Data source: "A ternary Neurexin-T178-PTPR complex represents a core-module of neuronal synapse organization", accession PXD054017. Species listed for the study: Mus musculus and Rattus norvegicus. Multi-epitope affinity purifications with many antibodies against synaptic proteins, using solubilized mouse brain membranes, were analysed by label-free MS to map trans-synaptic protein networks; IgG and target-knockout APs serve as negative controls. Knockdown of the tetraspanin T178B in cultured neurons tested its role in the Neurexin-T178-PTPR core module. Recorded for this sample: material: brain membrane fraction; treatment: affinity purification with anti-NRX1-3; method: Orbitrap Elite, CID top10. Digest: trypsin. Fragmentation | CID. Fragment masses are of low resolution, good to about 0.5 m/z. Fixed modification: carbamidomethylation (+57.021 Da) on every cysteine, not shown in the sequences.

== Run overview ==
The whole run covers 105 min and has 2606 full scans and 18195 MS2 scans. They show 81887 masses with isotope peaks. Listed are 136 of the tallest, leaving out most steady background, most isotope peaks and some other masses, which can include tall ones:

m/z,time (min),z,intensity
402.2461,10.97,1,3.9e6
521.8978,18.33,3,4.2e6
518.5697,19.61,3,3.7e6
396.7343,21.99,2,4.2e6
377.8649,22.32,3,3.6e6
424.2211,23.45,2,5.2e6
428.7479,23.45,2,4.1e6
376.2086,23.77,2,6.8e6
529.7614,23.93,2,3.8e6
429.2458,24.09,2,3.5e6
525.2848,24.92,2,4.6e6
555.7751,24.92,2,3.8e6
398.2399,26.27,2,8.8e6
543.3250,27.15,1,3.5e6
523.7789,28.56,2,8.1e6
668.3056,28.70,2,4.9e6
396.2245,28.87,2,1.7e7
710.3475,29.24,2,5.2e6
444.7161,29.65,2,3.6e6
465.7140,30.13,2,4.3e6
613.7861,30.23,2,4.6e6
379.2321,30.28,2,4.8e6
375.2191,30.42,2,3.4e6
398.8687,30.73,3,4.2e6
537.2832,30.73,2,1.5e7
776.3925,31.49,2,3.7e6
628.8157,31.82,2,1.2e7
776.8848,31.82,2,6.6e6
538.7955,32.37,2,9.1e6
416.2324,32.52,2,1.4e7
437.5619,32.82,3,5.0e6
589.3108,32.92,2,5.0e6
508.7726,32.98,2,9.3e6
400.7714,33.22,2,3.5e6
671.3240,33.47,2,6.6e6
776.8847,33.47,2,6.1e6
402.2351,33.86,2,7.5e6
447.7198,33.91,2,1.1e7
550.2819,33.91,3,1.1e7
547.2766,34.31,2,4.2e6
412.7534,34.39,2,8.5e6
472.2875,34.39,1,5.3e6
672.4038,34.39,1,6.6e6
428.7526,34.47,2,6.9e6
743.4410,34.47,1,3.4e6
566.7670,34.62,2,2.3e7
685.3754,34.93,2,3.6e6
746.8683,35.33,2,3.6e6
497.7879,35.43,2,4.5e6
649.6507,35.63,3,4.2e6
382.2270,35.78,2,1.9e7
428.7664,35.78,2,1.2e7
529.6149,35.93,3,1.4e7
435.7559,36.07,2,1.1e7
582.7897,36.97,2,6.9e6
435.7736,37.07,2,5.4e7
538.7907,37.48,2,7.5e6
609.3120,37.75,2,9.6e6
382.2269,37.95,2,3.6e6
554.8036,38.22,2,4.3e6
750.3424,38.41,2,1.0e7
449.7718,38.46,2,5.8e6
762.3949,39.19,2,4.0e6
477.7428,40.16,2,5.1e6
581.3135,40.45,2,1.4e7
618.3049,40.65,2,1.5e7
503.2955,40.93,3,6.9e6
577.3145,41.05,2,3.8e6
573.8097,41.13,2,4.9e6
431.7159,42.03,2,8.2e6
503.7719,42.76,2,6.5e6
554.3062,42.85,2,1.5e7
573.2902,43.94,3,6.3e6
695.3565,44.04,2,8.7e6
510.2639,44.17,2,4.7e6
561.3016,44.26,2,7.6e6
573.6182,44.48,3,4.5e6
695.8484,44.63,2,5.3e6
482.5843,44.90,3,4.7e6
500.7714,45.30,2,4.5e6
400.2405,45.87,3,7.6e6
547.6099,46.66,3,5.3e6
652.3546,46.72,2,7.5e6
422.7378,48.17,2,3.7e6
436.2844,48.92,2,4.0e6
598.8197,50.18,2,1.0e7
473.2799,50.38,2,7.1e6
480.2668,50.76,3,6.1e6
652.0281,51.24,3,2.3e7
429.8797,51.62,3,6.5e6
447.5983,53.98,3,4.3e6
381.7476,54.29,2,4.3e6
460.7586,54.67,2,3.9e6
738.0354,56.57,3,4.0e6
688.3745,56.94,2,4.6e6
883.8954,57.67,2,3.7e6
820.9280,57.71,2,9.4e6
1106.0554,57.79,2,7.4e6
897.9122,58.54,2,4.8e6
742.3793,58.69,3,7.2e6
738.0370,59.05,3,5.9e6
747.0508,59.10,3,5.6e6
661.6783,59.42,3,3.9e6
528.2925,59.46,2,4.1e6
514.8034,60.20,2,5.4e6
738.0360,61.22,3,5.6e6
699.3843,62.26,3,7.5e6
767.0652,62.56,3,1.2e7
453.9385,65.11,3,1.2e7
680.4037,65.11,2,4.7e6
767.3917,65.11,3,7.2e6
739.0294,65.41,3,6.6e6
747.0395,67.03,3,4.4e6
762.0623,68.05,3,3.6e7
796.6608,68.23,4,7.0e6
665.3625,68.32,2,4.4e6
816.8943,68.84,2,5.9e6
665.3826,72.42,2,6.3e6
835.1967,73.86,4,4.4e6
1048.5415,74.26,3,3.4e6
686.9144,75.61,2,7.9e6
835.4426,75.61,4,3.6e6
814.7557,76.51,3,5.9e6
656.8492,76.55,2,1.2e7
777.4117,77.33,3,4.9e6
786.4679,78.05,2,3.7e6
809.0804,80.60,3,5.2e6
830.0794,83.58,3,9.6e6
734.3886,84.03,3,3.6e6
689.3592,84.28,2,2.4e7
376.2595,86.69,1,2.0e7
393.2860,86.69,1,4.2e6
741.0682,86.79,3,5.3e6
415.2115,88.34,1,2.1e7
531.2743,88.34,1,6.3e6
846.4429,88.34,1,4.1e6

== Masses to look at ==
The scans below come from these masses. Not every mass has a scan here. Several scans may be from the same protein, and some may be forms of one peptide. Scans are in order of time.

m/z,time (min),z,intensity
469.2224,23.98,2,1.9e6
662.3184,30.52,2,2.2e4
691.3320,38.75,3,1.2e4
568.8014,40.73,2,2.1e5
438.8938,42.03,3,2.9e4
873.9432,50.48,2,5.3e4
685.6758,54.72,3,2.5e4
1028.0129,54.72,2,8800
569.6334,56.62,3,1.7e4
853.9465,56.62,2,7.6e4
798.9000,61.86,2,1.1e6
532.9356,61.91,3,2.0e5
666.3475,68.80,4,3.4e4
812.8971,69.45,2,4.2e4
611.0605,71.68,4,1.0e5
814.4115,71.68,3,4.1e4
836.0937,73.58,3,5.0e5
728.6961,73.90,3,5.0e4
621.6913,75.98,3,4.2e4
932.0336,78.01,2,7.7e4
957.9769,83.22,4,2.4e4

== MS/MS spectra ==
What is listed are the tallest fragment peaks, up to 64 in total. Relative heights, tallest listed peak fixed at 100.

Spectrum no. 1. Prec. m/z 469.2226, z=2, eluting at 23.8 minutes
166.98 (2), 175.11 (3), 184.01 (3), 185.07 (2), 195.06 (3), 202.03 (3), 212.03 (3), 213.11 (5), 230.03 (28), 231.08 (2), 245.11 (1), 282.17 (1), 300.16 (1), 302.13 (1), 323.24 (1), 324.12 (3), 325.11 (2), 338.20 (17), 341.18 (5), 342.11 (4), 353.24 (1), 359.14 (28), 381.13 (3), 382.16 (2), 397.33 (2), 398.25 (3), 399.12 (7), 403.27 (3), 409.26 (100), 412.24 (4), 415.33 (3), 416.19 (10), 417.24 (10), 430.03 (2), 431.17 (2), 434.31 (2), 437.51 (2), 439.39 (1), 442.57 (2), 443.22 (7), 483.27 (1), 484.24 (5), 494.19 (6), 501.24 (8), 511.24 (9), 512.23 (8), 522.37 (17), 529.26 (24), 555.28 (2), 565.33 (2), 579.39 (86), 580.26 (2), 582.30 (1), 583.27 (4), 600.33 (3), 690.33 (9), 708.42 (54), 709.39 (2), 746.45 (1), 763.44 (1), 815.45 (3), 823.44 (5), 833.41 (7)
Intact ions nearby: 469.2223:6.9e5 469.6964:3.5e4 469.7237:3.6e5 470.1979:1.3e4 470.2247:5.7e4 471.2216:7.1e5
Peptide: NDEGIAYR (almost certain, 99%)
Matched peaks:
y(1) 175.11
y(2) 338.20
y(3) 409.26
y(4) 522.37
y(5) 579.39
y(6) 708.42
y(7) 823.44
y(7)++ 412.24
b(2) 230.03
b(3) 359.14
b(4) 416.19
b(5) 529.26
b(6) 600.33
y(6)-H2O 690.33
b(2)-H2O 212.03
b(2)-NH3 213.11
b(3)-H2O 341.18
b(4)-H2O 398.25
b(4)-NH3 399.12
b(5)-H2O 511.24
b(6)-NH3 583.27
a(2) 202.03
a(5) 501.24
y(5) iso1 580.26
y(6) iso1 709.39

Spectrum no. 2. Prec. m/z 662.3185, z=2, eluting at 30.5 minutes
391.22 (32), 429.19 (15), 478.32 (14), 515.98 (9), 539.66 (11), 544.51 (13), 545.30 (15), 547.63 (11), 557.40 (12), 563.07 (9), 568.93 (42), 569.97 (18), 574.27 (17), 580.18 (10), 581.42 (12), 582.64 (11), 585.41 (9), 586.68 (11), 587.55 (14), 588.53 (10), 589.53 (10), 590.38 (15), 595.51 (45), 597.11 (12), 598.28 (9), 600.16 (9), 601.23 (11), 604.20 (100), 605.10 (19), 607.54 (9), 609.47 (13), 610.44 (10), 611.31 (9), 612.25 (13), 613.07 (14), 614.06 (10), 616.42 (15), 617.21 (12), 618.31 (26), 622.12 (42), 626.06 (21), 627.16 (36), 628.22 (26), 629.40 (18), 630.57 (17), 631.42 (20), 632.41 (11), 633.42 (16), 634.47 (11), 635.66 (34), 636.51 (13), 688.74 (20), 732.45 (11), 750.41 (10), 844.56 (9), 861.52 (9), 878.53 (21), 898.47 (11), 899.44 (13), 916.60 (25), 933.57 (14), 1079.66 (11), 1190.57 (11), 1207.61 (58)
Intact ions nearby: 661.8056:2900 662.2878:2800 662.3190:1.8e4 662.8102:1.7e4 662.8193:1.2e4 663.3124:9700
Peptide: unknown

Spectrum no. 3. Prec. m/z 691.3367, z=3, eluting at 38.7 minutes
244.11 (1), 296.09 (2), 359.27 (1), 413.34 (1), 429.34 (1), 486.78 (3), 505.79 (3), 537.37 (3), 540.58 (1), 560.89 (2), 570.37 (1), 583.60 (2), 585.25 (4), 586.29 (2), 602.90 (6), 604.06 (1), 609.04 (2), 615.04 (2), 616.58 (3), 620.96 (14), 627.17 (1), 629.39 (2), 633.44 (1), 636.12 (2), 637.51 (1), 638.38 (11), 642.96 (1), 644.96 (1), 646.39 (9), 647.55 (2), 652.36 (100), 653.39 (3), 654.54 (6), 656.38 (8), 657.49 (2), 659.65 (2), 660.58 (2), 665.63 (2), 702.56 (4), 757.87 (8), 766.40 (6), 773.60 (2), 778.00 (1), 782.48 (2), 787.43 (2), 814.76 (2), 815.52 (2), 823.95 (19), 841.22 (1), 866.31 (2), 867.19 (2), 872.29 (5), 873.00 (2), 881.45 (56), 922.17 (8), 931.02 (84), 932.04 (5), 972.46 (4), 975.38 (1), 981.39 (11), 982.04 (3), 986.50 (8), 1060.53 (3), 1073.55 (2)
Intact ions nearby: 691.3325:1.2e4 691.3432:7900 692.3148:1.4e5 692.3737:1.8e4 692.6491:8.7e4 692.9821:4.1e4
Peptide: no confident match

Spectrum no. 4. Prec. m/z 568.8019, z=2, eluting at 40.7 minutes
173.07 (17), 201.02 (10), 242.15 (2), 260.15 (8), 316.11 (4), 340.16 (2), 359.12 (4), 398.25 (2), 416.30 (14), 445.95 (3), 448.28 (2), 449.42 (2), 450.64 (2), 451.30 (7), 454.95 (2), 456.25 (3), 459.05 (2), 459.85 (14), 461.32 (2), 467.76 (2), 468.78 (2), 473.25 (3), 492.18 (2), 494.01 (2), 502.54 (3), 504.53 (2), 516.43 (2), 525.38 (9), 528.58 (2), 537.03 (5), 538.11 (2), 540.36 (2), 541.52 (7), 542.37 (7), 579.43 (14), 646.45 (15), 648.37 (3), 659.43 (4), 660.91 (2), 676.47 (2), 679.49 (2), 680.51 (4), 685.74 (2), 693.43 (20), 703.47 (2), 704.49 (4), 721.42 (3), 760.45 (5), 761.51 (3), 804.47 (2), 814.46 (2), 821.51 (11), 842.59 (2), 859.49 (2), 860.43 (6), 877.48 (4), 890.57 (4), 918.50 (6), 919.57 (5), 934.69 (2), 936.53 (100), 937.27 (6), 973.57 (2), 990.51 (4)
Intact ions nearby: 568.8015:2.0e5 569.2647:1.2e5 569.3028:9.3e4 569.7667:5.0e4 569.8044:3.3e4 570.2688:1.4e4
Peptide: SLS(+27.99)QNYGVLK (highly likely, 90%)
Matched peaks:
y(2) 260.15
y(4) 416.30
y(5) 579.43
y(6) 693.43
y(7) 821.51
y(8) 936.53
y(9)++ 525.38
b(2) 201.02
b(3) 316.11
b(6) 721.42
b(8) 877.48
b(9) 990.51
y(4)-H2O 398.25
y(6)-NH3 676.47
y(7)-NH3 804.47
y(8)-H2O 918.50
y(8)-H2O++ 459.85
b(5)-H2O 540.36
b(8)-H2O 859.49
b(8)-NH3 860.43
a(2) 173.07

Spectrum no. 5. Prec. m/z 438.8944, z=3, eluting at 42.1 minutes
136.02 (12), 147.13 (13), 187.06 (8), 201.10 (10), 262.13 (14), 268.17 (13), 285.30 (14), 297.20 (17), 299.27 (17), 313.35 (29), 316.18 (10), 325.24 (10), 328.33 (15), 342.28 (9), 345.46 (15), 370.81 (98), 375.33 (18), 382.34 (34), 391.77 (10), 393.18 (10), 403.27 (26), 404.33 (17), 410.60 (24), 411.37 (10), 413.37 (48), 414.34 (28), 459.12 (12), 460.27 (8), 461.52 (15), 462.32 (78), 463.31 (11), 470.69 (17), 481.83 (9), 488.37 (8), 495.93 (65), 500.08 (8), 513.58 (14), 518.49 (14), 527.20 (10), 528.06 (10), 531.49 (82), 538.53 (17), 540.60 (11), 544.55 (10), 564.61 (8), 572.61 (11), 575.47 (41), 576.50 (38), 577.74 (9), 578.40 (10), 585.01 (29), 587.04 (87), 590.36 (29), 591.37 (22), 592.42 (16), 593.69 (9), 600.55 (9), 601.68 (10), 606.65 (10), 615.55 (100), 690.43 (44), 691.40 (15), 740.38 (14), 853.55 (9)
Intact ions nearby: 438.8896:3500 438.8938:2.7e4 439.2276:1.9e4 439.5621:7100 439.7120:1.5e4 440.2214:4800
Peptide: GLT(-18.01)AYHDISLDK (highly likely, 90%)
Matched peaks:
y(1) 147.13
y(2) 262.13
y(3) 375.33
y(4) 462.32
y(5) 575.47
y(6) 690.43
y(8)++ 495.93
y(9)++ 531.49
y(10)+++ 382.34
b(4) 325.24
b(5) 488.37
b(6)++ 313.35
b(7) 740.38
b(7)++ 370.81
b(8) 853.55
b(11)++ 585.01
immonium Y 136.02
y(4) iso1 463.31
y(6) iso1 691.40

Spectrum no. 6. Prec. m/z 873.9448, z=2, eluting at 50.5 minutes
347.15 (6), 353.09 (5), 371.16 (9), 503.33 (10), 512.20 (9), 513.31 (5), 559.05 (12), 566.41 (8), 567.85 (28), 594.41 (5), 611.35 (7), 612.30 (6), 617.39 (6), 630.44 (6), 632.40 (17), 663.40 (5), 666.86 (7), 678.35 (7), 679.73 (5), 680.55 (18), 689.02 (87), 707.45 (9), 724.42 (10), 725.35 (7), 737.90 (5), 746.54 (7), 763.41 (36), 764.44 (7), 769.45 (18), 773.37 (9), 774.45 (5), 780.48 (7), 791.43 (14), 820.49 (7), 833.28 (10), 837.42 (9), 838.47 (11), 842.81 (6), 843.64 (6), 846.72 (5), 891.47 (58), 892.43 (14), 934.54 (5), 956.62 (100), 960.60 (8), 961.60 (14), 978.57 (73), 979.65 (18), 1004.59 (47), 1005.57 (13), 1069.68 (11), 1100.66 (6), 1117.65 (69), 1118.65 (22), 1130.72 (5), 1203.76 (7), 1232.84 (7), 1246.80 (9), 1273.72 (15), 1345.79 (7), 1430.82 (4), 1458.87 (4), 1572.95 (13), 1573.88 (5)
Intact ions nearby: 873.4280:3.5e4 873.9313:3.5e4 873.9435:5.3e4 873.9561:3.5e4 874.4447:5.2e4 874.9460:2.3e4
Peptide: no peptide assigned

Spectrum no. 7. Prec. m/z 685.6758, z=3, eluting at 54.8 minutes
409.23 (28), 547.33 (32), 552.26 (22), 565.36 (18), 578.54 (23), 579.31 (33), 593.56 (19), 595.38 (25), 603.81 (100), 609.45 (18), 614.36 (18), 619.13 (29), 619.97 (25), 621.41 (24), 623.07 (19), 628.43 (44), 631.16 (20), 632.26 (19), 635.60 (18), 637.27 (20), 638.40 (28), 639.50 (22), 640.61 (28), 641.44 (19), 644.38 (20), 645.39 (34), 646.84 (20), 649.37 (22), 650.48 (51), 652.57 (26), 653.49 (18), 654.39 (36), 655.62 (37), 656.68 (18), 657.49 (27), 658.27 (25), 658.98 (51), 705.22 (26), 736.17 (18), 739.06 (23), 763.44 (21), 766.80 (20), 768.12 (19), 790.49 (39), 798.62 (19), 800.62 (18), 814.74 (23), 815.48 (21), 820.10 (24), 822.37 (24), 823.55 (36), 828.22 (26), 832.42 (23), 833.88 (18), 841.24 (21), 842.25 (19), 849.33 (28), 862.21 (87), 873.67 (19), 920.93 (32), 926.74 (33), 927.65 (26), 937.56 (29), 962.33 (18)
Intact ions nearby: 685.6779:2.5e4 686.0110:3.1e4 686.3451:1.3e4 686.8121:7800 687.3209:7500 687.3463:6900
Compared with scan 1, this peptide measures about 1117.57 Da heavier. Shared peaks include scan 1's y(3), y(5) and y(7).
Peptide: SLSQNYGVLK(+27.99)NDEGIAYR (highly likely, 90%)
Matched peaks:
y(3) 409.23
y(5) 579.31
y(7) 823.55
y(8) 937.56
y(9)++ 547.33
y(10)++ 603.81
y(13)++ 763.44
b(8) 849.33
b(13)++ 739.06
b(8)-NH3 832.42

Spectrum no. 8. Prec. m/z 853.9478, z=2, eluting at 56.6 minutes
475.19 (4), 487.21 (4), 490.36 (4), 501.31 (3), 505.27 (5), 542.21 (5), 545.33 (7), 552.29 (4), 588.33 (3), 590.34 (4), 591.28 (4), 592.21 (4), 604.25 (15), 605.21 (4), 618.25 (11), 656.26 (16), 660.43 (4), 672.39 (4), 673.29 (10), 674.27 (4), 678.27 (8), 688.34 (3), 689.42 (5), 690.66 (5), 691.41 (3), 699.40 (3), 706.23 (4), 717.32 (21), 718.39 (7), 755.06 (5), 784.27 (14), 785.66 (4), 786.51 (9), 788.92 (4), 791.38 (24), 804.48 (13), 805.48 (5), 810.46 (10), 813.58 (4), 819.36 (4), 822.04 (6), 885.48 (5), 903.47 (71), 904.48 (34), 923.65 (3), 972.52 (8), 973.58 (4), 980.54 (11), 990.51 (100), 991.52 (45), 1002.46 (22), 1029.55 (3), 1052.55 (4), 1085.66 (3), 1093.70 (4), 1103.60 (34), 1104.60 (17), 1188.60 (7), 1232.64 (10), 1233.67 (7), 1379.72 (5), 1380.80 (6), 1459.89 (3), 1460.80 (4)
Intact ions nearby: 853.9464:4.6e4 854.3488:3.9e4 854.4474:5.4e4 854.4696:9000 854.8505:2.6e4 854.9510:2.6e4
Peptide: VVEFEISPQSTLETK (almost certain, 99%)
Matched peaks:
y(4) 490.36
y(6) 678.27
y(8) 903.47
y(9) 990.51
y(10) 1103.60
y(10)++ 552.29
y(11) 1232.64
y(12) 1379.72
y(13)++ 755.06
b(4) 475.19
b(5) 604.25
b(6) 717.32
b(9) 1029.55
y(6)-H2O 660.43
y(8)-H2O 885.48
y(9)-H2O 972.52
y(10)-H2O 1085.66
b(6)-H2O 699.40
b(7)-H2O 786.51
a(6) 689.42
b(7) or y(14)++ 804.48
b(5) iso1 605.21
b(6) iso1 718.39
y(8) iso1 904.48
y(9)-H2O iso1 973.58
y(9) iso1 991.52
y(10) iso1 1104.60
y(11) iso1 1233.67
y(12) iso1 1380.80

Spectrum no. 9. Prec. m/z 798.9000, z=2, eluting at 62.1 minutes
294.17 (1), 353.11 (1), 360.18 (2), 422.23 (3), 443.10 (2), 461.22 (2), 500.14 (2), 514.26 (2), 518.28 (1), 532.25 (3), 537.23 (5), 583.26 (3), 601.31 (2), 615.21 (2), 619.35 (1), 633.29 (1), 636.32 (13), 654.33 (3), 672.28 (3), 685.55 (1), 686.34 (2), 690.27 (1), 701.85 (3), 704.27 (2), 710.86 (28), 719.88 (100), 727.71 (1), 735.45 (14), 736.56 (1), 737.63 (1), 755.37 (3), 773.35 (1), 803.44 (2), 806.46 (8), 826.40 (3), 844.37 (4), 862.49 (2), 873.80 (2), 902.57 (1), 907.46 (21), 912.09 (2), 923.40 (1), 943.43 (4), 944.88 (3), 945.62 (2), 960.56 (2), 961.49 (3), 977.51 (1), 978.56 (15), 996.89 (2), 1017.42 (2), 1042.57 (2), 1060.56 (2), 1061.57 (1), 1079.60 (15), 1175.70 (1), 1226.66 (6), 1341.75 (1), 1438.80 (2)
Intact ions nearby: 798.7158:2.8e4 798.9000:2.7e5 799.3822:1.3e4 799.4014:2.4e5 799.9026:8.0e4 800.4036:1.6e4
Peptide: SAPDFTATAVVDGAFK (almost certain, 99%)
Matched peaks:
y(2) 294.17
y(4) 422.23
y(5) 537.23
y(6) 636.32
y(7) 735.45
y(8) 806.46
y(9) 907.46
y(10) 978.56
y(11) 1079.60
y(12) 1226.66
y(14)++ 719.88
y(15)++ 755.37
b(11) 1060.56
y(14)-H2O++ 710.86
b(6)-H2O 601.31
b(7)-H2O 672.28
b(9)-H2O 844.37
b(10)-H2O 943.43
y(7) iso1 736.56

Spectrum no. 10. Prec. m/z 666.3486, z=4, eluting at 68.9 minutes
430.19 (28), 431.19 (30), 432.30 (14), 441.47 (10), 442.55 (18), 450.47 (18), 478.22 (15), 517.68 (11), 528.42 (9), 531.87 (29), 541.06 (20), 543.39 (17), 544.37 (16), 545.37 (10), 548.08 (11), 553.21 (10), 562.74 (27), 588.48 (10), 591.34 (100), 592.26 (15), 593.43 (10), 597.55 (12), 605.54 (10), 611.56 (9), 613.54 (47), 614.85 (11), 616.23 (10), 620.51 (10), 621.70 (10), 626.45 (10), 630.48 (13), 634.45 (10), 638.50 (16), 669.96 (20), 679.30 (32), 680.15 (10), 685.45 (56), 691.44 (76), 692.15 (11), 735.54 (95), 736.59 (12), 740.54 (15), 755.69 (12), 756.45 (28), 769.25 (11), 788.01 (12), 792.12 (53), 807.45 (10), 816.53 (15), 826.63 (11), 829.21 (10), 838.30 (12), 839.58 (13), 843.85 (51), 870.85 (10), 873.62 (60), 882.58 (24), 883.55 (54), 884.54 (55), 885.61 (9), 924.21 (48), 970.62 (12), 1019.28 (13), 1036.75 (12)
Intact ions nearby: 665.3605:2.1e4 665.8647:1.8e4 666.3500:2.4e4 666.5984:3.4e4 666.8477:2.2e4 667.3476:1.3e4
Peptide: RGTYLPQTYIIQEEMVVTEHVR (almost certain, 99%)
Matched peaks:
y(6) 740.54
y(7) 839.58
y(8) 970.62
y(11)++ 679.30
y(12)++ 735.54
y(13)++ 792.12
y(14)++ 873.62
y(15)++ 924.21
y(17)++ 1036.75
y(17)+++ 691.44
b(4) 478.22
b(5) 591.34
b(7) 816.53
b(10)++ 597.55
b(5) iso1 592.26

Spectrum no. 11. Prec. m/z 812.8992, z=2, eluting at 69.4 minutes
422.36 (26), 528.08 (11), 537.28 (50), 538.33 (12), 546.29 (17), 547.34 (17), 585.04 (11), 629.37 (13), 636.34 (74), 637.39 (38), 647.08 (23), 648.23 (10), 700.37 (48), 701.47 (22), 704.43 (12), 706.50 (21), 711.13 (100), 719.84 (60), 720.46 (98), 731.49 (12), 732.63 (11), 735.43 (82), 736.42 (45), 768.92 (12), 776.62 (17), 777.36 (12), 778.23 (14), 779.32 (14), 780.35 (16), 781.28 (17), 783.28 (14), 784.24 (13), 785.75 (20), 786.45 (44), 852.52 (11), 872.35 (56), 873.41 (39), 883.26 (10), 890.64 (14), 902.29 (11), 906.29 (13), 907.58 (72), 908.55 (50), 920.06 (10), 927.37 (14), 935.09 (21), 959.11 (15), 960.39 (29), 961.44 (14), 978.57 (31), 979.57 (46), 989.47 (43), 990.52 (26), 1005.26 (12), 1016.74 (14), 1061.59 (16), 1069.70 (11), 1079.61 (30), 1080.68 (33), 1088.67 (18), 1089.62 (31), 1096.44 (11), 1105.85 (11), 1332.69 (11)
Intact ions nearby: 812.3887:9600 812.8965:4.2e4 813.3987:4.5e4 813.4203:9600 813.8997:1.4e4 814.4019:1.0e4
Peptide: S(+27.99)APDFTATAVVDGAFK (about even, 45%); or (+27.99)-SAPDFTATAVVDGAFK (about even, 40%); or something else (less likely, 15%)
Positional isomers that this scan does not fully resolve.
Matched peaks (first sequence):
y(4) 422.36
y(5) 537.28
y(6) 636.34
y(7) 735.43
y(9) 907.58
y(10) 978.57
y(11) 1079.61
y(14)++ 719.84
b(5) 546.29
b(10) 989.47
b(11) 1088.67
y(11)-H2O 1061.59
b(6)-H2O 629.37
b(7)-H2O 700.37
y(5) iso1 538.33
y(6) iso1 637.39
b(7)-H2O iso1 701.47
y(7) iso1 736.42
y(9) iso1 908.55
b(10) iso1 990.52

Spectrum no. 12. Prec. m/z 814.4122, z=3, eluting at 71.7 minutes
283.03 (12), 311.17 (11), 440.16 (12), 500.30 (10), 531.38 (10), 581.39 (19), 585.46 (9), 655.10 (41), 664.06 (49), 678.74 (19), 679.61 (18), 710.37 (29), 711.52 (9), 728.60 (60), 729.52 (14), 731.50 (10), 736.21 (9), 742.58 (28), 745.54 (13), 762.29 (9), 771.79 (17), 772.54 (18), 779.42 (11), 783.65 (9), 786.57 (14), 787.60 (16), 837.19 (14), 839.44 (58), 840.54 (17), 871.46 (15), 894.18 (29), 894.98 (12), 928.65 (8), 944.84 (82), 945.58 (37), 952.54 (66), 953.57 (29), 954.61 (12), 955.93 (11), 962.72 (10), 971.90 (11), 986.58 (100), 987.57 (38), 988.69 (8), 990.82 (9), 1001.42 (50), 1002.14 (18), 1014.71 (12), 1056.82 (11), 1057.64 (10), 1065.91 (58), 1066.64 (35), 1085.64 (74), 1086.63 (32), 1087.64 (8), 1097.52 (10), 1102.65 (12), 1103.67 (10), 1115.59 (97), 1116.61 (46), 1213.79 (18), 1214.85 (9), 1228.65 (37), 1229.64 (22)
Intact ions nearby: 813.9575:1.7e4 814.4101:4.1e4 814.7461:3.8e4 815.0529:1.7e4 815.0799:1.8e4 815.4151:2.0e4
Peptide: TRLELEEDVKIYLEENYER (almost certain, 99%)
Matched peaks:
y(4) 581.39
y(5) 710.37
y(6) 839.44
y(7) 952.54
y(8) 1115.59
y(9) 1228.65
y(11)++ 728.60
y(15)++ 971.90
b(4) 500.30
b(6) 742.58
b(7) 871.46
b(8) 986.58
b(9) 1085.64
b(10) 1213.79
b(11)++ 664.06
b(12)++ 745.54
y(15)-H2O++ 962.72
b(11)-H2O++ 655.10
a(5) 585.46
y(5) iso1 711.52
y(6) iso1 840.54
y(7) iso1 953.57
b(8) iso1 987.57
b(9) iso1 1086.63
y(8) iso1 1116.61
b(10) iso1 1214.85
y(9) iso1 1229.64

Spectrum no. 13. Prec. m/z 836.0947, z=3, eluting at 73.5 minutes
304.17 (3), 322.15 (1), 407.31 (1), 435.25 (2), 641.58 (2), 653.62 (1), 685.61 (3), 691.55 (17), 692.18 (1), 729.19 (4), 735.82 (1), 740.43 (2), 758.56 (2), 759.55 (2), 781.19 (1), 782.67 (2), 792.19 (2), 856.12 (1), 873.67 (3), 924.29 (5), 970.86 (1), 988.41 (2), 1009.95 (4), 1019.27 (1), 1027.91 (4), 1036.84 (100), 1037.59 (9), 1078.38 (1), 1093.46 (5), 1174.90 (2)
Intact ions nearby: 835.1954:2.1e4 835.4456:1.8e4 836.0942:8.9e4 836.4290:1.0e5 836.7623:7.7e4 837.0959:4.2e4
Relative to scan 10, the neutral mass is about 156.10 Da lighter. The peaks in common include scan 10's y(6), y(14)++, y(17)++ and y(17)+++. Moved by the same mass: scan 10's b(4) to 322.15 (b(3) here), b(5) to 435.25 (b(4) here).
Peptide: GTYLPQTYIIQEEMVVTEHVR (almost certain, 99%)
Matched peaks:
y(6) 740.43
y(14)++ 873.67
y(16)++ 988.41
y(17)++ 1036.84
y(17)+++ 691.55
y(18)++ 1093.46
y(18)+++ 729.19
y(19)++ 1174.90
b(3) 322.15
b(4) 435.25
b(9) 1037.59
b(3)-H2O 304.17

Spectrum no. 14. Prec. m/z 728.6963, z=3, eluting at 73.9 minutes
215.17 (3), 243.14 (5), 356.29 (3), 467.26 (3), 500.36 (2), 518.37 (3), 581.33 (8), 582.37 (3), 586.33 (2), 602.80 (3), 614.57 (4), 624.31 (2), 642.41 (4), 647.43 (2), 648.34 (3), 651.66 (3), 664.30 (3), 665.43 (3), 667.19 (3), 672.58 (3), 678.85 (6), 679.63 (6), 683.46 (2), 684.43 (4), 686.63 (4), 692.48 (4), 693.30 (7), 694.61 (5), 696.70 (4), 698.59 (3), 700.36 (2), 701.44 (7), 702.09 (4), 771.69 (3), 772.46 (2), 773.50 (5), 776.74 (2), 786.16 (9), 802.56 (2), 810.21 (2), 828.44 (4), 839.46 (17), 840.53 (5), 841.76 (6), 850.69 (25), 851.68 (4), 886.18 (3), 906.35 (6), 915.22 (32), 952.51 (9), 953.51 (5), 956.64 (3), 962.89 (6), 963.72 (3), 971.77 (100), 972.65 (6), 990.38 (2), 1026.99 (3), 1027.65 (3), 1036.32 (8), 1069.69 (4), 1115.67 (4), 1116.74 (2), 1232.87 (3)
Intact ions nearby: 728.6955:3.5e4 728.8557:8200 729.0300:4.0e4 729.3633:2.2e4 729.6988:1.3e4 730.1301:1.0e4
Compared with scan 12, this peptide measures about 257.15 Da lighter. Shared peaks include scan 12's y(4), y(6), y(7), y(8) and y(15)++. Shifted by that mass: that scan's b(4) to 243.14 (b(2) here), b(9) to 828.44 (b(7) here), b(10) to 956.64 (b(8) here).
Peptide: LELEEDVKIYLEENYER (almost certain, 99%)
Matched peaks:
y(4) 581.33
y(6) 839.46
y(7) 952.51
y(8) 1115.67
y(10)++ 678.85
y(12)++ 786.16
y(14)++ 915.22
y(15)++ 971.77
b(2) 243.14
b(3) 356.29
b(7) 828.44
b(8) 956.64
b(9) 1069.69
b(10) 1232.87
b(13)++ 802.56
a(2) 215.17
y(13)++ or b(14)-H2O++ 850.69
y(4) iso1 582.37
y(6) iso1 840.53
y(7) iso1 953.51
y(8) iso1 1116.74

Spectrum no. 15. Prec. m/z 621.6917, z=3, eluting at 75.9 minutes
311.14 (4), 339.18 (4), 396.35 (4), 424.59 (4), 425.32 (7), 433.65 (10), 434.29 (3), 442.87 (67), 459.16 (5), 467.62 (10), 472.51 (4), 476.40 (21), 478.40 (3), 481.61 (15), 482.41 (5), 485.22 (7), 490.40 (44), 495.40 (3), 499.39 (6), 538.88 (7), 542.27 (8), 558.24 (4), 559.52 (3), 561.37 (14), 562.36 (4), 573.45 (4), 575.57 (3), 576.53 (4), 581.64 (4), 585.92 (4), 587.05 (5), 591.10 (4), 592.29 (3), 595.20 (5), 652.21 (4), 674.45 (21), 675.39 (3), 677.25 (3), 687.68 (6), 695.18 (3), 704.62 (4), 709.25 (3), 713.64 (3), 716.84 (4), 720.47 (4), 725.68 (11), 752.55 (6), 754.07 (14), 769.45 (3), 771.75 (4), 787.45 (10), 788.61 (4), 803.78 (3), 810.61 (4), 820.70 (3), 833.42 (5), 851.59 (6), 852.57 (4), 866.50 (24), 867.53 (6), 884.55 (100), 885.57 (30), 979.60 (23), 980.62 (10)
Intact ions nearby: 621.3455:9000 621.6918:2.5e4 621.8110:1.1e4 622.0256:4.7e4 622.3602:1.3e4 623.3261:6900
Peptide: KEGGLGPLNIPLLADVT(+27.99)K (more likely than not, 75%); or KEGGLGPLNIPLLADVTK(+27.99) (less likely, 5%); or something else (less likely, 20%)
Positional isomers that this scan does not fully resolve.
Matched peaks (first sequence):
y(5) 561.37
y(6) 674.45
y(7) 787.45
y(8) 884.55
y(8)++ 442.87
y(9)++ 499.39
b(5) 485.22
b(6) 542.27
b(8) 752.55
b(9) 866.50
b(9)++ 433.65
b(10) 979.60
b(11)++ 538.88
y(7)-H2O 769.45
b(10)-H2O++ 481.61
b(10)++ or y(4) 490.40
y(5) iso1 562.36
y(6) iso1 675.39
y(7) iso1 788.61
y(8) iso1 885.57
b(10) iso1 980.62

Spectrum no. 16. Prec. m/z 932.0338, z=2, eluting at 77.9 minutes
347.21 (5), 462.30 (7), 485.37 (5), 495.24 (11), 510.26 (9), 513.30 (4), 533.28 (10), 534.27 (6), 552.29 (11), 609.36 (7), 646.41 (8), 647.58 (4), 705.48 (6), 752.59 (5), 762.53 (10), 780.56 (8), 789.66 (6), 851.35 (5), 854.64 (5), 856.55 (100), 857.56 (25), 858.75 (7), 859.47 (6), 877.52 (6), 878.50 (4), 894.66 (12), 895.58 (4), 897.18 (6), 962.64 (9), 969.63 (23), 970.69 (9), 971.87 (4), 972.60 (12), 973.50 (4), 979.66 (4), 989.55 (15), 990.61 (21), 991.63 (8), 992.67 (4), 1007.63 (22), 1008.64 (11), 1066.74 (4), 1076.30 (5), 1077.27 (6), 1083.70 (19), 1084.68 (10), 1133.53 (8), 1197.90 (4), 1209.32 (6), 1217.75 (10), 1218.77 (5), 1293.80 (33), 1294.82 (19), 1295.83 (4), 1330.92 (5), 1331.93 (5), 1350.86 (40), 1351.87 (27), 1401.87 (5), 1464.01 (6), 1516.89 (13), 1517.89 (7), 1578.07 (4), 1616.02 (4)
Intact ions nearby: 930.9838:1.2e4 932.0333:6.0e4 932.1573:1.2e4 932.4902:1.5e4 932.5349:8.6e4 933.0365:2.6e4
Peptide: (+27.99)-KEGGLGPLNIPLLADVTK (about even, 55%); or K(+27.99)EGGLGPLNIPLLADVTK (less likely, 30%); or something else (less likely, 15%)
Positional isomers that this scan does not fully resolve.
Matched peaks (first sequence):
y(3) 347.21
y(4) 462.30
y(5) 533.28
y(6) 646.41
y(8) 856.55
y(9) 969.63
y(10) 1083.70
y(12) 1293.80
y(13) 1350.86
y(14) 1464.01
y(16) 1578.07
y(16)++ 789.66
b(5) 513.30
b(8) 780.56
b(9) 894.66
b(10) 1007.63
b(12) 1217.75
b(12)++ 609.36
b(13) 1330.92
b(14) 1401.87
b(15) 1516.89
b(16) 1616.02
y(10)-NH3 1066.74
b(5)-H2O 495.24
b(6)-H2O 552.29
b(8)-H2O 762.53
b(9)-NH3 877.52
b(10)-H2O 989.55
b(10)-NH3 990.61
a(10) 979.66
y(8) iso1 857.56
b(9)-NH3 iso1 878.50
b(9) iso1 895.58
y(9) iso1 970.69
b(10)-NH3 iso1 991.63
b(10) iso1 1008.64
y(10) iso1 1084.68
b(12) iso1 1218.77
y(12) iso1 1294.82
b(13) iso1 1331.93
y(13) iso1 1351.87
b(15) iso1 1517.89

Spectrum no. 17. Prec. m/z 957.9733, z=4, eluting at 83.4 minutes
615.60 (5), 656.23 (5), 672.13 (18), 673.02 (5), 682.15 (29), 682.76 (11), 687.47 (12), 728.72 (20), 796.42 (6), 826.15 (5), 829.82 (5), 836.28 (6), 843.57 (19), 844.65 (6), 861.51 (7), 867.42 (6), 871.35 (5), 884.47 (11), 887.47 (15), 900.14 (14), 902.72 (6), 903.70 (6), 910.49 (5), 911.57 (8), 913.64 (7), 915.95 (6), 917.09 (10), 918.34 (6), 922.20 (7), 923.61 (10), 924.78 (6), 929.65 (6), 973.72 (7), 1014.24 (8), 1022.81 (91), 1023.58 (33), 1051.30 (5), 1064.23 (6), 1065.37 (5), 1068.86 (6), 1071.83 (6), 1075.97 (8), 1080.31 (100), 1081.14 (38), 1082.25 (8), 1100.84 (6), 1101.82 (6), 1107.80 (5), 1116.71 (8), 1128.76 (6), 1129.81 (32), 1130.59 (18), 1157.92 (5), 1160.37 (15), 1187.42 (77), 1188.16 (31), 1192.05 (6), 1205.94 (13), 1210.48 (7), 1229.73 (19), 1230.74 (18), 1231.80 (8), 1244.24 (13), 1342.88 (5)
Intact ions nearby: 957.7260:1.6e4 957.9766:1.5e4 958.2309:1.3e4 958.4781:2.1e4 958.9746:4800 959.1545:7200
Peptide: TLPYLVSNVIELLDVDPN(+0.98)DQEEDGANIDLDSQRK (about even, 45%); or TLPYLVSNVIELLDVDPNDQEEDGAN(+0.98)IDLDSQRK (less likely, 25%); or TLPYLVSNVIELLDVDPNDQ(+0.98)EEDGANIDLDSQRK (less likely, 10%); or something else (less likely, 20%)
Positional isomers that this scan does not fully resolve.
Matched peaks (first sequence):
y(7) 861.51
y(16)++ 917.09
y(18)++ 1022.81
y(19)++ 1080.31
y(20)++ 1129.81
y(21)++ 1187.42
y(22)++ 1244.24
y(32)+++ 1205.94
b(6) 687.47
b(11) 1229.73
b(12) 1342.88
b(12)++ 672.13
y(7)-H2O 843.57
y(7)-H2O iso1 844.65
b(11) iso1 1230.74

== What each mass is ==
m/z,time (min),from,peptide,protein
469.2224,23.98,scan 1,NDEGIAYR,Prdx2
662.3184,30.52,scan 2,unknown,-
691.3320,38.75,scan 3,unknown,-
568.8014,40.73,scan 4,SLS(+27.99)QNYGVLK,Prdx2
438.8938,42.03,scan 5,GLT(-18.01)AYHDISLDK,Itm2c
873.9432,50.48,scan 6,unknown,-
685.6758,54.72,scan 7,SLSQNYGVLK(+27.99)NDEGIAYR,Prdx2
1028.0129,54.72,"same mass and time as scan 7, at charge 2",SLSQNYGVLK(+27.99)NDEGIAYR,Prdx2
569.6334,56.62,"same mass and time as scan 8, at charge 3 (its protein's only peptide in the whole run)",VVEFEISPQSTLETK,Nxph2 (rests on one peptide)
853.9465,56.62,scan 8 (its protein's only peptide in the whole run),VVEFEISPQSTLETK,Nxph2 (rests on one peptide)
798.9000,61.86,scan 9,SAPDFTATAVVDGAFK,Prdx2
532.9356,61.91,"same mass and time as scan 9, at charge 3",SAPDFTATAVVDGAFK,Prdx2
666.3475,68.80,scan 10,RGTYLPQTYIIQEEMVVTEHVR,Itm2c
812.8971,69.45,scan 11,S(+27.99)APDFTATAVVDGAFK (site uncertain),Prdx2
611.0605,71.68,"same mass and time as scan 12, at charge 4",TRLELEEDVKIYLEENYER,Itm2c
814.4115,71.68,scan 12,TRLELEEDVKIYLEENYER,Itm2c
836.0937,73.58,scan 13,GTYLPQTYIIQEEMVVTEHVR,Itm2c
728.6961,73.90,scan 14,LELEEDVKIYLEENYER,Itm2c
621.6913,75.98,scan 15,KEGGLGPLNIPLLADVT(+27.99)K (site uncertain),Prdx2
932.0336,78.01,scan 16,(+27.99)-KEGGLGPLNIPLLADVTK (site uncertain),Prdx2
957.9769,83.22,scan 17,TLPYLVSNVIELLDVDPN(+0.98)DQEEDGANIDLDSQRK (only a guess),"Psmc3, if the peptide is right"

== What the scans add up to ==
- Scans 1, 4, 7, 9, 11, 15 and 16: 5 peptides of Peroxiredoxin-2 (Prdx2, Q61171). These scans cover residues 11-26 and 92-127 of its 198 residues.
- Scans 5, 10, 12, 13 and 14: 5 peptides of Integral membrane protein 2C (Itm2c, Q91VK4). These scans cover residues 112-130, 153-164 and 190-211 of its 269 residues.